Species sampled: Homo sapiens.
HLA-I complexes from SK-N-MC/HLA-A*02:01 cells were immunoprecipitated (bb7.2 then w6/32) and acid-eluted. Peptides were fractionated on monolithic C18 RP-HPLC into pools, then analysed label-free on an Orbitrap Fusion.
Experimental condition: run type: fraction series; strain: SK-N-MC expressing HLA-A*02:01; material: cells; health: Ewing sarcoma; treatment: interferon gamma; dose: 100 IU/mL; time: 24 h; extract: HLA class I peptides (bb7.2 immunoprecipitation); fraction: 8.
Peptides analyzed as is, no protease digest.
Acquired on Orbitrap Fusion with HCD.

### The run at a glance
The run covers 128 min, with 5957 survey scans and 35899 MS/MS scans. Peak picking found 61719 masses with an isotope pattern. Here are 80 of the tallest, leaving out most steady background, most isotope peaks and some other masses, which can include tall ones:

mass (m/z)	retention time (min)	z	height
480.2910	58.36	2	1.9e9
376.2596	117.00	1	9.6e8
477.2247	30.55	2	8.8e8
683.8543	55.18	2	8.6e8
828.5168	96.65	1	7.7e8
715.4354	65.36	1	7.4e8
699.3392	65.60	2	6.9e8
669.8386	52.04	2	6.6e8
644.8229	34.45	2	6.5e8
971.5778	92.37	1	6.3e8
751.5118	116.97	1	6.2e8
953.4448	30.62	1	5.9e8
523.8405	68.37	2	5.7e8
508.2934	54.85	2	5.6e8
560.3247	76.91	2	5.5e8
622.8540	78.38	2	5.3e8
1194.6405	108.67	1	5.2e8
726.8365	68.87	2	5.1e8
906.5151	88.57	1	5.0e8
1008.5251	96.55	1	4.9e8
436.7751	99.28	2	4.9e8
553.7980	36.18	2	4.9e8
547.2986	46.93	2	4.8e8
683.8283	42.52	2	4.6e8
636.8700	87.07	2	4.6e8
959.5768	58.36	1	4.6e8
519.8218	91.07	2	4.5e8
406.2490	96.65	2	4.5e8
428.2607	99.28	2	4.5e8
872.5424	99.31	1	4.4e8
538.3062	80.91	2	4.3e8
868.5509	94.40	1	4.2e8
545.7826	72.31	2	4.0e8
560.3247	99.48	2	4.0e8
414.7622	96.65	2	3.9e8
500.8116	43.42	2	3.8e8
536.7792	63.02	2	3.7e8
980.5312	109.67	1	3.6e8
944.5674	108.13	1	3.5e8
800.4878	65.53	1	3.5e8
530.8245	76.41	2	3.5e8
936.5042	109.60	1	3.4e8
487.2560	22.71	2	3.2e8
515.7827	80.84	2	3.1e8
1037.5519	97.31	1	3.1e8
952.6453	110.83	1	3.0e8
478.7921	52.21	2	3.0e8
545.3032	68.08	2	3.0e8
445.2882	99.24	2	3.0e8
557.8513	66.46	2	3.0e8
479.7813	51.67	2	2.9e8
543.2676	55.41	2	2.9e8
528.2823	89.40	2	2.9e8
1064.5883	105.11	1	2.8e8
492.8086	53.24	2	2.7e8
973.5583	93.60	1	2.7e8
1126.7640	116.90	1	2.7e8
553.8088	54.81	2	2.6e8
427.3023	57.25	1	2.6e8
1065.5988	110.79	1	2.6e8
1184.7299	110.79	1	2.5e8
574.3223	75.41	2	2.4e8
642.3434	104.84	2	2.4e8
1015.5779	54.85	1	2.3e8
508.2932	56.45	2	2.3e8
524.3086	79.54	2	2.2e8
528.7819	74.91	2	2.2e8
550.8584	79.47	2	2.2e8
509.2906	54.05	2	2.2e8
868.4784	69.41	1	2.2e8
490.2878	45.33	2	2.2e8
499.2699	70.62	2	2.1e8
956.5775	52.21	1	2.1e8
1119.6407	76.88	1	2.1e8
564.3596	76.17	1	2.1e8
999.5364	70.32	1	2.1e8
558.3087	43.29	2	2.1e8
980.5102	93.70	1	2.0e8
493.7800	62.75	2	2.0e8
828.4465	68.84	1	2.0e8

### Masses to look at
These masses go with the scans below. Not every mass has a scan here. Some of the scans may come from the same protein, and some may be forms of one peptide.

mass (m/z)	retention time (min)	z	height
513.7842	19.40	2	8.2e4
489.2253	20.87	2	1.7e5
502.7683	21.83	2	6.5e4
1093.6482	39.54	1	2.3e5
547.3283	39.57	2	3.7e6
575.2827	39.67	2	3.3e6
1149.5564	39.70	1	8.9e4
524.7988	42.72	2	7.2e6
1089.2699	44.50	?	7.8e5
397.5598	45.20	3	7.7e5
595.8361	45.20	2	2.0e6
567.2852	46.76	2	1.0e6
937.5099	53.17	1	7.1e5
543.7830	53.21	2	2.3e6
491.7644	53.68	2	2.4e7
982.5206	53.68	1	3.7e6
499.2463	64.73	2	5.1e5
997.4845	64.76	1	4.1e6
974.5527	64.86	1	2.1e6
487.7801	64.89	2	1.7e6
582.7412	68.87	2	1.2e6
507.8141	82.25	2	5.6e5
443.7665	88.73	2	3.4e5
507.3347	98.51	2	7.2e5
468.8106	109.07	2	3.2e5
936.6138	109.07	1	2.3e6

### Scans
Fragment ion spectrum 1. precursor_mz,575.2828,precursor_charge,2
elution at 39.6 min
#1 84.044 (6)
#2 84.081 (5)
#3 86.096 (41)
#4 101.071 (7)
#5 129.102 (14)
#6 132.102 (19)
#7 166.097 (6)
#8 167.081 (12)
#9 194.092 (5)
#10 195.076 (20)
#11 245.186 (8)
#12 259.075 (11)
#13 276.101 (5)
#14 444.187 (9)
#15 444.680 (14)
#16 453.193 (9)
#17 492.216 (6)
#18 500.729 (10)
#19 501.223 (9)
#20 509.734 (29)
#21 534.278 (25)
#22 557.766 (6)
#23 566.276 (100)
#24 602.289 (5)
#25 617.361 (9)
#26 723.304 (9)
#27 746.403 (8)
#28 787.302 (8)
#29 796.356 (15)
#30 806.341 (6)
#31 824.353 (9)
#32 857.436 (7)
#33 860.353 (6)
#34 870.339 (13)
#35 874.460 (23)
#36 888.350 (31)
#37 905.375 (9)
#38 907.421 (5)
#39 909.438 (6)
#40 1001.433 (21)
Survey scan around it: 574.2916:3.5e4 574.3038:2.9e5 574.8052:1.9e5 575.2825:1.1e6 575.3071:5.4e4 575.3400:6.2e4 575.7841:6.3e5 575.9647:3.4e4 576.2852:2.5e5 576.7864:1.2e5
Sequence: QM[Oxidation]QERDTLL
Confidence in the match: 0.99
Labelled peaks: {"566.276": "parent-H2O^2", "86.096": "imm L/I", "888.350": "b7-NH3", "509.734": "b8^2", "874.460": "y7", "1001.433": "b8-NH3", "132.102": "y1", "444.680": "b7-NH3^2", "259.075": "b2-NH3", "500.729": "b8-H2O^2", "501.223": "b8-NH3^2", "905.375": "b7", "453.193": "b7^2", "444.187": "b7-H2O^2", "617.361": "y5", "787.302": "b6-NH3", "746.403": "y6", "245.186": "y2", "101.071": "a1", "857.436": "y7-NH3", "84.044": "imm E-H2O", "276.101": "b2"}

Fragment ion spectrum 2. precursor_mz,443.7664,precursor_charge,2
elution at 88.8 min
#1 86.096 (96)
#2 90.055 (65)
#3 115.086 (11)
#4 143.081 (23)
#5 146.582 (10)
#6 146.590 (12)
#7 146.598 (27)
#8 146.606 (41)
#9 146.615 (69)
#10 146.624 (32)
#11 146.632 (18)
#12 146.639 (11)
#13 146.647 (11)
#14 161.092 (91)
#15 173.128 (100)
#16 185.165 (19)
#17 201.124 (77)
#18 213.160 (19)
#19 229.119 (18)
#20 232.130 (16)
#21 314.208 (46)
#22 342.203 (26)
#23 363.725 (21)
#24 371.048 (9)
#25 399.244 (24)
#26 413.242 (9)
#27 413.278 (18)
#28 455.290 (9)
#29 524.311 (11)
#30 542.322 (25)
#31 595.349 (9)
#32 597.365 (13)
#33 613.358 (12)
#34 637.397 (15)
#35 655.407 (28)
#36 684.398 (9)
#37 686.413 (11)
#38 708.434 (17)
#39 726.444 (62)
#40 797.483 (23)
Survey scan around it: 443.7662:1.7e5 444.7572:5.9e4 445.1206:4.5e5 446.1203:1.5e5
Sequence: SLLVEIAAA
Confidence in the match: 0.99
Labelled peaks: {"173.128": "a2", "86.096": "imm L/I", "161.092": "y2", "201.124": "b2", "90.055": "y1", "726.444": "b7", "314.208": "b3", "655.407": "b6", "342.203": "int. LVE", "542.322": "b5", "143.081": "y2-H2O", "797.483": "b8", "213.160": "int. LV", "185.165": "int. LV-CO", "413.278": "b4", "229.119": "int. VE", "708.434": "b7-H2O", "232.130": "y3", "637.397": "b6-H2O", "524.311": "b5-H2O", "686.413": "y7", "413.242": "int. VEIA", "455.290": "int. LLVE"}

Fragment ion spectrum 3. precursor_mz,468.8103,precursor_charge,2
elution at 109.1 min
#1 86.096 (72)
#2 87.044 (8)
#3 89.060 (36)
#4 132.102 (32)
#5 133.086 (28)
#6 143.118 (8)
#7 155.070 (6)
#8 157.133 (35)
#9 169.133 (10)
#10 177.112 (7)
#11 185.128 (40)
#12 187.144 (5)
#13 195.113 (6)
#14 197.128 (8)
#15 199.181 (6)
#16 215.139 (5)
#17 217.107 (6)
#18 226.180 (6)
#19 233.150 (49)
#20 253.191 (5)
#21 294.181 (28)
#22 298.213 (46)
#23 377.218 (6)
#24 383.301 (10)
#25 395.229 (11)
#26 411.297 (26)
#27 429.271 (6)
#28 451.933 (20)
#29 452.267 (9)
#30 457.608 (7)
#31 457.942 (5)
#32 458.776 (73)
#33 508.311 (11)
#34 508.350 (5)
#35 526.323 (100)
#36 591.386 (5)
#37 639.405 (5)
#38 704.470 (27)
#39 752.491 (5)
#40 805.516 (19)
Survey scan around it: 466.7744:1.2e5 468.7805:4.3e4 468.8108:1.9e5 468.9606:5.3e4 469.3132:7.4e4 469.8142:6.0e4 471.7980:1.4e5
Sequence: ALLLPPVTL
Confidence in the match: 0.99
Labelled peaks: {"526.323": "y5", "86.096": "imm L/I", "233.150": "y2", "298.213": "b3", "185.128": "b2", "157.133": "a2", "132.102": "y1", "294.181": "int. PPV", "704.470": "b7", "411.297": "b4", "805.516": "b8", "395.229": "int. PPVT", "508.311": "y5-H2O", "169.133": "int. PV-CO", "383.301": "a4", "197.128": "int. PV", "429.271": "y4", "195.113": "int. PP", "639.405": "y6", "752.491": "y7", "508.350": "b5", "215.139": "y2-H2O"}

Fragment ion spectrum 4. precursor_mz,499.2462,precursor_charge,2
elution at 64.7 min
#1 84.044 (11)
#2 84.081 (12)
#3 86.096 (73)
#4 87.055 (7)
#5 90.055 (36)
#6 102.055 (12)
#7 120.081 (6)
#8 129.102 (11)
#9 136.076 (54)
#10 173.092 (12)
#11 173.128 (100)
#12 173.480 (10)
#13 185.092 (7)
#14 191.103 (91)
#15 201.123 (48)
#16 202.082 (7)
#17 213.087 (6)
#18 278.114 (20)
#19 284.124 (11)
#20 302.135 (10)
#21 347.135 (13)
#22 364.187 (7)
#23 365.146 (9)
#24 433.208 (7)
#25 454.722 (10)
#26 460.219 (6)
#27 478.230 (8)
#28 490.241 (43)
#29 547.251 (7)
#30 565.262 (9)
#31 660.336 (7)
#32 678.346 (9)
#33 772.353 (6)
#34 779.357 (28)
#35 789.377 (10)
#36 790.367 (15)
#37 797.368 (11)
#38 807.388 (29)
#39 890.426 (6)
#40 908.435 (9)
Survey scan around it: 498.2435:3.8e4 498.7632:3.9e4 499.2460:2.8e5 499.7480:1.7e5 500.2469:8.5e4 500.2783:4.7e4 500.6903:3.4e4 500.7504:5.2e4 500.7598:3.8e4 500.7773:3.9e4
Sequence: SLYNSLETA
Confidence in the match: 0.99
Labelled peaks: {"173.128": "a2", "191.103": "y2", "86.096": "imm L/I", "136.076": "imm Y", "201.123": "b2", "490.241": "parent-H2O^2", "90.055": "y1", "807.388": "b7", "779.357": "y7-H2O", "278.114": "int. YN", "790.367": "b7-NH3", "347.135": "int. YNS-H2O", "173.092": "y2-H2O", "102.055": "imm E", "84.044": "imm E-H2O", "797.368": "y7", "302.135": "y3-H2O", "789.377": "b7-H2O", "365.146": "int. YNS", "908.435": "b8", "565.262": "b5", "678.346": "b6", "478.230": "b4", "202.082": "int. NS", "364.187": "b3", "547.251": "b5-H2O", "87.055": "imm N", "660.336": "b6-H2O", "890.426": "b8-H2O", "460.219": "b4-H2O"}

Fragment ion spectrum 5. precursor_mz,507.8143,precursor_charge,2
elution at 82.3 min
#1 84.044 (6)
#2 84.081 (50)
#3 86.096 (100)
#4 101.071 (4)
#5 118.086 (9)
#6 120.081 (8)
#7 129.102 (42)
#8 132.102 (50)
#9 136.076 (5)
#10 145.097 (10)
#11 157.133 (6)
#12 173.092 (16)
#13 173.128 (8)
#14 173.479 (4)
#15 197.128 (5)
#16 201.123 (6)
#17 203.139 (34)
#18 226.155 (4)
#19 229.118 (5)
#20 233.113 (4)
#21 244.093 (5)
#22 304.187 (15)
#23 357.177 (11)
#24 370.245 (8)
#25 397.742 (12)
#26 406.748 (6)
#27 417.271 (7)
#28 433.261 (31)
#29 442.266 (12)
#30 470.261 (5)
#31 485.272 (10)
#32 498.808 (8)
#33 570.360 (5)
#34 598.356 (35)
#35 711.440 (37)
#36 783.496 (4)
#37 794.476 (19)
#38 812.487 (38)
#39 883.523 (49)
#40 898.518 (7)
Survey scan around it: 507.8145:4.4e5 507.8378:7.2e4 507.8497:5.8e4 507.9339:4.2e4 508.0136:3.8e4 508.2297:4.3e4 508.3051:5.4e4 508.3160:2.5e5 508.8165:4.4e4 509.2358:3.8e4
Sequence: KLQDIITAL
Confidence in the match: 0.99
Labelled peaks: {"86.096": "imm L/I", "84.081": "imm K-NH3", "132.102": "y1", "883.523": "b8", "812.487": "b7", "711.440": "b6", "598.356": "b5", "203.139": "y2", "433.261": "b8-H2O^2", "794.476": "b7-H2O", "173.092": "int. TA", "304.187": "y3", "442.266": "b8^2", "397.742": "b7-H2O^2", "357.177": "int. LQD", "145.097": "int. TA-CO", "485.272": "b4", "498.808": "parent-H2O^2", "370.245": "b3", "417.271": "y4", "406.748": "b7^2", "201.123": "int. DI-CO", "84.044": "imm Q-NH3", "229.118": "int. DI", "570.360": "a5", "244.093": "int. QD", "470.261": "int. LQDI", "101.071": "imm Q"}

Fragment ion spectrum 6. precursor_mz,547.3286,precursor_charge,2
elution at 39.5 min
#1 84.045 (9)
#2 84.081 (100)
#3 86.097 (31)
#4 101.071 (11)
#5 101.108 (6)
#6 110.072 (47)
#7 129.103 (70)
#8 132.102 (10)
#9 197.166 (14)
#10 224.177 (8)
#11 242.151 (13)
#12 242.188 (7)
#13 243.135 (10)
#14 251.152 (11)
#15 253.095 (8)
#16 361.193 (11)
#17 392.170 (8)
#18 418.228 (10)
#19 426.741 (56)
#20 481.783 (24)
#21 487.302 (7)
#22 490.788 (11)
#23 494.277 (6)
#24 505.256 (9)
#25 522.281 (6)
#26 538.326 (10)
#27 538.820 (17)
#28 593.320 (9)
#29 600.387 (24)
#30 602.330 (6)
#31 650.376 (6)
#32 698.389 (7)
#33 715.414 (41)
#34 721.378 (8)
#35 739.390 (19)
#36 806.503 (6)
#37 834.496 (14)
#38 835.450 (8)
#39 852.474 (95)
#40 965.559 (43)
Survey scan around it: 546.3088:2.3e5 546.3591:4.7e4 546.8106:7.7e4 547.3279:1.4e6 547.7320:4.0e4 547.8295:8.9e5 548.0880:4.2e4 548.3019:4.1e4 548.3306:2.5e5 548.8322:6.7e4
Sequence: KLHDRLAQL
Confidence in the match: 0.99
Labelled peaks: {"84.081": "imm K-NH3", "852.474": "y7", "426.741": "y7^2", "110.072": "imm H", "965.559": "y8", "715.414": "y6", "86.097": "imm L/I", "600.387": "y5", "481.783": "b8^2", "538.820": "parent-NH3^2", "834.496": "b7", "242.151": "y2-H2O", "251.152": "int. LH", "101.071": "imm Q", "132.102": "y1", "243.135": "y2-NH3", "538.326": "parent-H2O^2", "418.228": "y7-NH3^2", "84.045": "imm Q-NH3", "224.177": "b2-H2O", "835.450": "y7-NH3", "253.095": "int. HD", "698.389": "y6-NH3", "242.188": "b2", "494.277": "b4", "101.108": "a1", "522.281": "int. LHDR", "650.376": "b5", "806.503": "a7"}

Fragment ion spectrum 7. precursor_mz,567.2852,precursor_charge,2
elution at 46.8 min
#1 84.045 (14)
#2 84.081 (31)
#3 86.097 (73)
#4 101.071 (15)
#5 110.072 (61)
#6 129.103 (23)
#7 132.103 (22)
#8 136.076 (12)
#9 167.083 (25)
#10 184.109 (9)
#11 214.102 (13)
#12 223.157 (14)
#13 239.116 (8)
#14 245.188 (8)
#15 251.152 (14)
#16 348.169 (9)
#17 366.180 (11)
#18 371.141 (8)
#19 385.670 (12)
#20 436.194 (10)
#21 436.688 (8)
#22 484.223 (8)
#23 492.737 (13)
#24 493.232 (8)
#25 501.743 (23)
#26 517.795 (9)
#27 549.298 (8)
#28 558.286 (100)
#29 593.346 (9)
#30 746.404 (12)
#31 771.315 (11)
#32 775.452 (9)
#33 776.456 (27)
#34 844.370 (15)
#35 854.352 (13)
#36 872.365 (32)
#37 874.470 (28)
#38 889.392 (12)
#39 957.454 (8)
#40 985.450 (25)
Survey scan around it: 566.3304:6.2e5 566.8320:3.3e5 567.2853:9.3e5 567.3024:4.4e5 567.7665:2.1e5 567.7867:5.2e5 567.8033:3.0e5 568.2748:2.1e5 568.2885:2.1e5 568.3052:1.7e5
Against scan 1, this peptide measures about 16.00 Da lighter. The peaks in common include that scan's y1, y2, y6 and y7. Shifted by that mass, divided by the ion's charge: that scan's b7 to 889.392, b8^2 to 501.743.
Sequence: QMQERDTLL
Confidence in the match: 0.99
Labelled peaks: {"558.286": "parent-H2O^2", "86.097": "imm L/I", "872.365": "b7-NH3", "874.470": "y7", "985.450": "b8-NH3", "501.743": "b8^2", "132.103": "y1", "101.071": "a1", "84.045": "imm E-H2O", "492.737": "b8-H2O^2", "746.404": "y6", "889.392": "b7", "385.670": "b6-H2O^2", "771.315": "b6-NH3", "436.194": "b7-H2O^2", "245.188": "y2", "371.141": "b3-NH3", "493.232": "b8-NH3^2", "436.688": "b7-NH3^2"}

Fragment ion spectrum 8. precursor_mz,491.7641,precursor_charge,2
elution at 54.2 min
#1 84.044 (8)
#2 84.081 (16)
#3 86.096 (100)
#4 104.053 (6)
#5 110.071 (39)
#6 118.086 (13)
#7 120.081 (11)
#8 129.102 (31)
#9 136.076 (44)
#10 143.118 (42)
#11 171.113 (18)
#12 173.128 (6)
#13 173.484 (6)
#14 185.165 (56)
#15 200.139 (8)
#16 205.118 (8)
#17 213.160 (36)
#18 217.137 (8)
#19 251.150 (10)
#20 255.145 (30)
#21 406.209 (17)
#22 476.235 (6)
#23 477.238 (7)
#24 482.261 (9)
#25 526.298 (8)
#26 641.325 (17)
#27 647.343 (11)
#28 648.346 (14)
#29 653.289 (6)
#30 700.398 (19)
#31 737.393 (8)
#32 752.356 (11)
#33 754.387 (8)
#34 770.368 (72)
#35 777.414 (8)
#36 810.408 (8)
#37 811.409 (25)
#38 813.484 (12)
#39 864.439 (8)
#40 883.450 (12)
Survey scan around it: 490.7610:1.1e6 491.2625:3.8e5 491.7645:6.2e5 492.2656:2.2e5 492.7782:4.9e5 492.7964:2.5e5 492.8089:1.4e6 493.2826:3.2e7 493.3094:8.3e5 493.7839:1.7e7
Sequence: VLEDGTLHV
Confidence in the match: 0.99
Labelled peaks: {"86.096": "imm L/I", "770.368": "y7", "185.165": "a2", "110.071": "imm H", "213.160": "b2", "255.145": "y2", "641.325": "y6", "118.086": "y1", "883.450": "y8", "752.356": "y7-H2O", "251.150": "int. LH", "84.044": "imm E-H2O", "526.298": "y5"}

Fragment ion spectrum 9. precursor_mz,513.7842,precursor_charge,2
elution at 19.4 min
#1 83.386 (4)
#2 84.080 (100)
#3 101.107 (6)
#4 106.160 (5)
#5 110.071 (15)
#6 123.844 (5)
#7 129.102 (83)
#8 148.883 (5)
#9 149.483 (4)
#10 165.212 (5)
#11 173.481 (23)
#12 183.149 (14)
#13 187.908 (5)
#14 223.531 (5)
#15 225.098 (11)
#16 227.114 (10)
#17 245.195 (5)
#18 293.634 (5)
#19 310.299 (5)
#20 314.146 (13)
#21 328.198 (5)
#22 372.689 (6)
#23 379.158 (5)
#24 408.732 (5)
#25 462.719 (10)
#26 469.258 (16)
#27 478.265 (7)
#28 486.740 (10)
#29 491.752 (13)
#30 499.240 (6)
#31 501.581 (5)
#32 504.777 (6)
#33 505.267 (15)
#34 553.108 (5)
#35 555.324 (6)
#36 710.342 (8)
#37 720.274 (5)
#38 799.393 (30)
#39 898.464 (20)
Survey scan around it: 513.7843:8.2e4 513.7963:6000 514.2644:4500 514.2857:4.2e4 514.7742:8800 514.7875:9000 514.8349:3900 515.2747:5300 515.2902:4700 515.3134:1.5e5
Sequence: KVDEKISHA
Confidence in the match: 0.98
Labelled peaks: {"84.080": "imm K-NH3", "799.393": "y7", "898.464": "y8", "469.258": "b8^2", "110.071": "imm H", "505.267": "parent-NH3^2", "314.146": "y3", "227.114": "y2", "504.777": "parent-H2O^2", "101.107": "a1", "555.324": "y5"}

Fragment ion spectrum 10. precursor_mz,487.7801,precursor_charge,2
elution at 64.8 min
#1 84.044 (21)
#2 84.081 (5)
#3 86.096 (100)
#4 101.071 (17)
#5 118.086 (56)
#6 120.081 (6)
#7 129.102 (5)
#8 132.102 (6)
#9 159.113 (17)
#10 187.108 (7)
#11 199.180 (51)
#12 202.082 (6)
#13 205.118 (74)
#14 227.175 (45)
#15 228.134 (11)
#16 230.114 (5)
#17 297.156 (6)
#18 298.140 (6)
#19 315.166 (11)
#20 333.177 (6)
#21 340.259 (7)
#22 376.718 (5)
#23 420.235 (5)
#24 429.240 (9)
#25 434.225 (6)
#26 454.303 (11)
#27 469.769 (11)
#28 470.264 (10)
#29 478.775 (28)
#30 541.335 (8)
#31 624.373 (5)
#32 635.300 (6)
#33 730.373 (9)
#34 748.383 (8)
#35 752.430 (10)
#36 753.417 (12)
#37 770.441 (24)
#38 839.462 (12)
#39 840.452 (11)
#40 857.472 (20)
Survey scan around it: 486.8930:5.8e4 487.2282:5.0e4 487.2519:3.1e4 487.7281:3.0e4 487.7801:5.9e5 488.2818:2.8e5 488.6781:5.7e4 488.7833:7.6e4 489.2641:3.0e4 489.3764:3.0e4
Sequence: LLLNSTQSV
Confidence in the match: 0.99
Labelled peaks: {"86.096": "imm L/I", "205.118": "y2", "118.086": "y1", "199.180": "a2", "227.175": "b2", "478.775": "parent-H2O^2", "770.441": "b7", "84.044": "imm Q-NH3", "857.472": "b8", "101.071": "imm Q", "753.417": "b7-NH3", "839.462": "b8-H2O", "454.303": "b4", "315.166": "y3-H2O", "840.452": "b8-NH3", "228.134": "int. LN", "752.430": "b7-H2O", "730.373": "y7-H2O", "748.383": "y7", "541.335": "b5", "340.259": "b3", "187.108": "y2-H2O", "202.082": "int. NS", "434.225": "y4", "635.300": "y6", "333.177": "y3", "230.114": "int. TQ", "624.373": "b6-H2O"}

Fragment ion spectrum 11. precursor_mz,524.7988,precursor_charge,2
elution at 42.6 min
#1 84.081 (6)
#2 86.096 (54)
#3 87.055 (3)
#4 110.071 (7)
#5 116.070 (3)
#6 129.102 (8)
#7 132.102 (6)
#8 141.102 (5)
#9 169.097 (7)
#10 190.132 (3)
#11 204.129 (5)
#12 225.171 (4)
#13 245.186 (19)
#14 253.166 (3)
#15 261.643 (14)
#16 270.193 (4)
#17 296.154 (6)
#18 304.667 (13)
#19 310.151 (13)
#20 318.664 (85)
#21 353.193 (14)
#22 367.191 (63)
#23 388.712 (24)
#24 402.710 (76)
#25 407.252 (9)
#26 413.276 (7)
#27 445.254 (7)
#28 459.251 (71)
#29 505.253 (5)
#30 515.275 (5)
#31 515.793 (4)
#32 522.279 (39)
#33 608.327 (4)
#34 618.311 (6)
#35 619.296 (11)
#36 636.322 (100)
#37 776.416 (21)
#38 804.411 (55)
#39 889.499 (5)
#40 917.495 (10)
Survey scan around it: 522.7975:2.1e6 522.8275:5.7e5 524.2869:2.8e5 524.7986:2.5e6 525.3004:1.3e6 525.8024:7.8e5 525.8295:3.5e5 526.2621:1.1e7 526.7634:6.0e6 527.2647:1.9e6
Sequence: RLHDNPALL
Confidence in the match: 0.99
Labelled peaks: {"636.322": "b5", "318.664": "b5^2", "402.710": "b7^2", "459.251": "b8^2", "367.191": "b6^2", "804.411": "b7", "86.096": "imm L/I", "522.279": "b4", "776.416": "a7", "245.186": "y2", "261.643": "b4^2", "310.151": "b5-NH3^2", "619.296": "b5-NH3", "917.495": "b8", "407.252": "b3", "413.276": "y4", "110.071": "imm H", "169.097": "int. PA", "132.102": "y1", "618.311": "b5-H2O", "141.102": "int. PA-CO", "505.253": "b4-NH3", "889.499": "a8", "270.193": "b2", "515.793": "parent-H2O^2", "608.327": "a5", "87.055": "imm N", "253.166": "b2-NH3"}

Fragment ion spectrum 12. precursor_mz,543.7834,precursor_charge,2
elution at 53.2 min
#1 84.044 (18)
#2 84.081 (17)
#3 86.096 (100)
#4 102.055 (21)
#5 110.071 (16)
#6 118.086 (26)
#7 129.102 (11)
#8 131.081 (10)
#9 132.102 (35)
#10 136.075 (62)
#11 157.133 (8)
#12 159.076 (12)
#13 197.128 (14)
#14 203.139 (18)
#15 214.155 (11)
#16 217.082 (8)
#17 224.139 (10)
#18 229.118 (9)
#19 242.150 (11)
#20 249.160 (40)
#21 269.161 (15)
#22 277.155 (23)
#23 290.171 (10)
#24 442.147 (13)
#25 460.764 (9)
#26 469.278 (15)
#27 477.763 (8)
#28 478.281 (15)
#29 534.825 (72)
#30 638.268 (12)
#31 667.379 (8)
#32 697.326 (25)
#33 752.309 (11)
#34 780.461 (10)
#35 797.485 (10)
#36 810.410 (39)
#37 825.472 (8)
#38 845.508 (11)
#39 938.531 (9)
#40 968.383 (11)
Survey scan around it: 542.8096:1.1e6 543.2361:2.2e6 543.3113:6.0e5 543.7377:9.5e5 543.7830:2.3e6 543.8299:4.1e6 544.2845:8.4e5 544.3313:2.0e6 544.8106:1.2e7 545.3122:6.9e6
Sequence: YLINQGEHL
Confidence in the match: 0.99
Labelled peaks: {"86.096": "imm L/I", "136.075": "imm Y", "249.160": "a2", "810.410": "y7", "132.102": "y1", "697.326": "y6", "277.155": "b2", "102.055": "imm E", "84.044": "imm E-H2O", "110.071": "imm H", "469.278": "int. LINQ", "269.161": "y2"}
Probably co-isolated: YMM[Oxidation]PVNSEV, 2+, precursor 543.24. Ions: y1 118.086, b3 442.147, b5 638.268, b6 752.309, b8 968.383

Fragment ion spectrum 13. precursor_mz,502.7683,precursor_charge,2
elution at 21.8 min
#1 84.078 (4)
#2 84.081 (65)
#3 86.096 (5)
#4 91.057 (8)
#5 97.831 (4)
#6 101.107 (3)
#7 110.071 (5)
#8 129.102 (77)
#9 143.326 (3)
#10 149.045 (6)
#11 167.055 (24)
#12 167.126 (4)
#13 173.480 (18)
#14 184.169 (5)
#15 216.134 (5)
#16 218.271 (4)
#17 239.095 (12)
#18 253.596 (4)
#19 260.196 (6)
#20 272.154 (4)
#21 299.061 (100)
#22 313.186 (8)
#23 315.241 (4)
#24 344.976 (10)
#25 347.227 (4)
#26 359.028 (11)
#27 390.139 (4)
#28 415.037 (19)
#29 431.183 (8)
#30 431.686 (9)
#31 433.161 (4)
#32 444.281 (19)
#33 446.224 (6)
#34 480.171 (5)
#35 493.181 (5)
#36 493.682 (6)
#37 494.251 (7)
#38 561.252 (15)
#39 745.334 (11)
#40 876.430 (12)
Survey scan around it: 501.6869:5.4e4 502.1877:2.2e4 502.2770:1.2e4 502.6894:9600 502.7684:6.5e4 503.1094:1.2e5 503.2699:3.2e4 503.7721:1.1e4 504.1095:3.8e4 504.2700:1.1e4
Sequence: KTSEDPSKL
Confidence in the match: 0.99
Labelled peaks: {"84.081": "imm K-NH3", "444.281": "y4", "561.252": "b5", "876.430": "y8", "745.334": "b7", "494.251": "parent-NH3^2", "446.224": "b4", "260.196": "y2", "86.096": "imm L/I", "347.227": "y3", "101.107": "a1"}

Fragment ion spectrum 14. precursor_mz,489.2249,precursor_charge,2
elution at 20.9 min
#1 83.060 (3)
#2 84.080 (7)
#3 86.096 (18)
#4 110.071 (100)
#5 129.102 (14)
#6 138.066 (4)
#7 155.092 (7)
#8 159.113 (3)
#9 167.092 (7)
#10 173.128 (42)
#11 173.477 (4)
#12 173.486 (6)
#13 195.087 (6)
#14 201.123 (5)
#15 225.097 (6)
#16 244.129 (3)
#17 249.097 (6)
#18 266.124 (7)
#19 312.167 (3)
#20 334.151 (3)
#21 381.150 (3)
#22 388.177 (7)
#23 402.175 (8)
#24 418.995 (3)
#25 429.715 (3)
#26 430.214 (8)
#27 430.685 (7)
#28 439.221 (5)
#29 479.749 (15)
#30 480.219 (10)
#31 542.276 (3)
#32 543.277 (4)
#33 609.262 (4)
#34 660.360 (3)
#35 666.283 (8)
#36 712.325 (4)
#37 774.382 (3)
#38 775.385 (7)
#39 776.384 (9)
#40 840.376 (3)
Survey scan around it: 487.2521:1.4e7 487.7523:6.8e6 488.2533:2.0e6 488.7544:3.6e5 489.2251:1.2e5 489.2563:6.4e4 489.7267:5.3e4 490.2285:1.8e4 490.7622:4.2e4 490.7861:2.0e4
Sequence: HQDVEGHGV
Confidence in the match: 0.99
Labelled peaks: {"110.071": "imm H", "480.219": "b4", "402.175": "b7^2", "666.283": "b6", "430.685": "b8^2", "266.124": "b2", "167.092": "int. GH-CO", "249.097": "b2-NH3", "195.087": "int. GH", "712.325": "y7", "609.262": "b5", "381.150": "b3", "840.376": "y8", "312.167": "y3"}

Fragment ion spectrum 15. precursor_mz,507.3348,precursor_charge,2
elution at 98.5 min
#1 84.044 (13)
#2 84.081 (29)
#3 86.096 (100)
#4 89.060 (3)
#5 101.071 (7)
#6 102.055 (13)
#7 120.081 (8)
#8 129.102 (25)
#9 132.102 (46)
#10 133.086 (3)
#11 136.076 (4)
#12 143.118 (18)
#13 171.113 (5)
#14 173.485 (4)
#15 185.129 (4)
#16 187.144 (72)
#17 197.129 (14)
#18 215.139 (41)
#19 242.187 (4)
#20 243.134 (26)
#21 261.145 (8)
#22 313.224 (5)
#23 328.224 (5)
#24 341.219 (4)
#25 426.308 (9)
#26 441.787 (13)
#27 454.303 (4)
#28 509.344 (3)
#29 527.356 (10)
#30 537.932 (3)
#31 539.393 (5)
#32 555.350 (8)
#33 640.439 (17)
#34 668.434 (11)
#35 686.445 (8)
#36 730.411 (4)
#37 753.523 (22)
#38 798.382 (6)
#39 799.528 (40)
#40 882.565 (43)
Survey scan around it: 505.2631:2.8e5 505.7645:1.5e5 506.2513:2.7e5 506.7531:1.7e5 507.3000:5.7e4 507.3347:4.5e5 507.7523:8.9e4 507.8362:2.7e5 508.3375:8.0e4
Sequence: TLLKALLEI
Confidence in the match: 0.99
Labelled peaks: {"86.096": "imm L/I", "187.144": "a2", "132.102": "y1", "882.565": "b8", "215.139": "b2", "799.528": "y7", "84.081": "imm K-NH3", "243.134": "y2-H2O", "753.523": "b7", "640.439": "b6", "197.129": "b2-H2O", "441.787": "b8^2", "102.055": "imm E", "84.044": "imm E-H2O", "668.434": "y6-H2O", "527.356": "b5", "426.308": "int. LLKA", "686.445": "y6", "261.145": "y2", "313.224": "int. LKA", "328.224": "b3", "242.187": "int. LK", "185.129": "int. AL", "509.344": "b5-H2O"}

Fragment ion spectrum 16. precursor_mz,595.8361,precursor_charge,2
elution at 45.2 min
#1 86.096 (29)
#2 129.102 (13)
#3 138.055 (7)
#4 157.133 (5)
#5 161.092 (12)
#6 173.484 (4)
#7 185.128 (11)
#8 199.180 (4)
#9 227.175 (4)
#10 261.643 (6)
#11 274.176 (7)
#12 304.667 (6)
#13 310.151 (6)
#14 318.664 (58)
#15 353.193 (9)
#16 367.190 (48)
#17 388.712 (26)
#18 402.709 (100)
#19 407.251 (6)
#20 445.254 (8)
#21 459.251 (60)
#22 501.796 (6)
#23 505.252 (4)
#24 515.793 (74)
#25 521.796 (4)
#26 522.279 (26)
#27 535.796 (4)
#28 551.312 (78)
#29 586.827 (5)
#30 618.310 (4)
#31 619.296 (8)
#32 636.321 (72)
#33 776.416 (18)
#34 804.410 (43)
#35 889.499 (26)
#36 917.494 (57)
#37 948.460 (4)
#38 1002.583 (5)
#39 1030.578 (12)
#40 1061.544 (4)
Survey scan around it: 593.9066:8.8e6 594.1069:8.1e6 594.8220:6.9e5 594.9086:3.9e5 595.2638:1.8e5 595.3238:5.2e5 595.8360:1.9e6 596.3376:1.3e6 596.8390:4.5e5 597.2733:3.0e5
Against scan 11, the neutral mass is about 142.07 Da heavier. The peaks in common include scan 11's b4, b5, b5^2, b6^2, b7, b7^2, b8 and b8^2. Shifted by that mass: that scan's y1 to 274.176 (y3 here).
Sequence: RLHDNPALLAA
Confidence in the match: 0.99
Labelled peaks: {"402.709": "b7^2", "551.312": "b10^2", "515.793": "b9^2", "636.321": "b5", "459.251": "b8^2", "318.664": "b5^2", "917.494": "b8", "367.190": "b6^2", "804.410": "b7", "86.096": "imm L/I", "889.499": "a8", "522.279": "b4", "776.416": "a7", "1030.578": "b9", "161.092": "y2", "185.128": "int. AL", "619.296": "b5-NH3", "274.176": "y3", "310.151": "b5-NH3^2", "407.251": "b3", "586.827": "parent-H2O^2", "1002.583": "a9", "157.133": "int. AL-CO", "618.310": "b5-H2O", "505.252": "b4-NH3", "199.180": "int. LL-CO", "227.175": "int. LL"}

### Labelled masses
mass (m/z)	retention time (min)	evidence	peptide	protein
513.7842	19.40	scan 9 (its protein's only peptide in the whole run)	KVDEKISHA	MIA2 (rests on one peptide)
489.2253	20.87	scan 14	HQDVEGHGV	CCDC117
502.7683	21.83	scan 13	KTSEDPSKL	IDO1
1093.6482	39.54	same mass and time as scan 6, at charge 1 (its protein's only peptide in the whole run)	KLHDRLAQL	LEMD3 (rests on one peptide)
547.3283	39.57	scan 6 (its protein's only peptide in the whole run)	KLHDRLAQL	LEMD3 (rests on one peptide)
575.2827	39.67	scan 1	QM[Oxidation]QERDTLL	IDO1
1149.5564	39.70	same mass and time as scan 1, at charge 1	QM[Oxidation]QERDTLL	IDO1
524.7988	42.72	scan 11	RLHDNPALL	CRY2
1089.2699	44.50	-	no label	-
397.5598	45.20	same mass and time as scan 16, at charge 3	RLHDNPALLAA	CRY2
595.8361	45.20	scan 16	RLHDNPALLAA	CRY2
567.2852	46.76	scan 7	QMQERDTLL	IDO1
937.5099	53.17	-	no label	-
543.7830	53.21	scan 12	YLINQGEHL	COPG1
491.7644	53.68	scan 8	VLEDGTLHV	DPYSL2
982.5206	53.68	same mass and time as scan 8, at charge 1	VLEDGTLHV	DPYSL2
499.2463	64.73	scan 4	SLYNSLETA	CCDC117
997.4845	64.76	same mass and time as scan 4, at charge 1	SLYNSLETA	CCDC117
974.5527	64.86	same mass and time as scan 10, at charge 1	LLLNSTQSV	TFDP2
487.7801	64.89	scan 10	LLLNSTQSV	TFDP2
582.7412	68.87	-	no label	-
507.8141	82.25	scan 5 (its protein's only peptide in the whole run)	KLQDIITAL	ITPR3 (rests on one peptide)
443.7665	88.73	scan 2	SLLVEIAAA	IDO1
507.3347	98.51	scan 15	TLLKALLEI	IDO1
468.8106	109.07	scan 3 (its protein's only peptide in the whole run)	ALLLPPVTL	QPRT (rests on one peptide)
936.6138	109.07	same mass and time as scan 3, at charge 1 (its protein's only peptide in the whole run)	ALLLPPVTL	QPRT (rests on one peptide)

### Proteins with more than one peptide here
- Scans 1, 2, 7, 13 and 15: 4 peptides of Indoleamine 2,3-dioxygenase 1 (IDO1, P14902). These scans cover residues 167-175, 189-203 and 366-374 of its 403 residues.
- Scans 4 and 14: 2 peptides of Coiled-coil domain-containing protein 117 (CCDC117, Q8IWD4). These scans cover residues 105-113 and 262-270 of its 279 residues.
- Scans 11 and 16: 2 peptides of Cryptochrome-2 (CRY2, Q49AN0). These scans cover residues 33-43 of its 593 residues.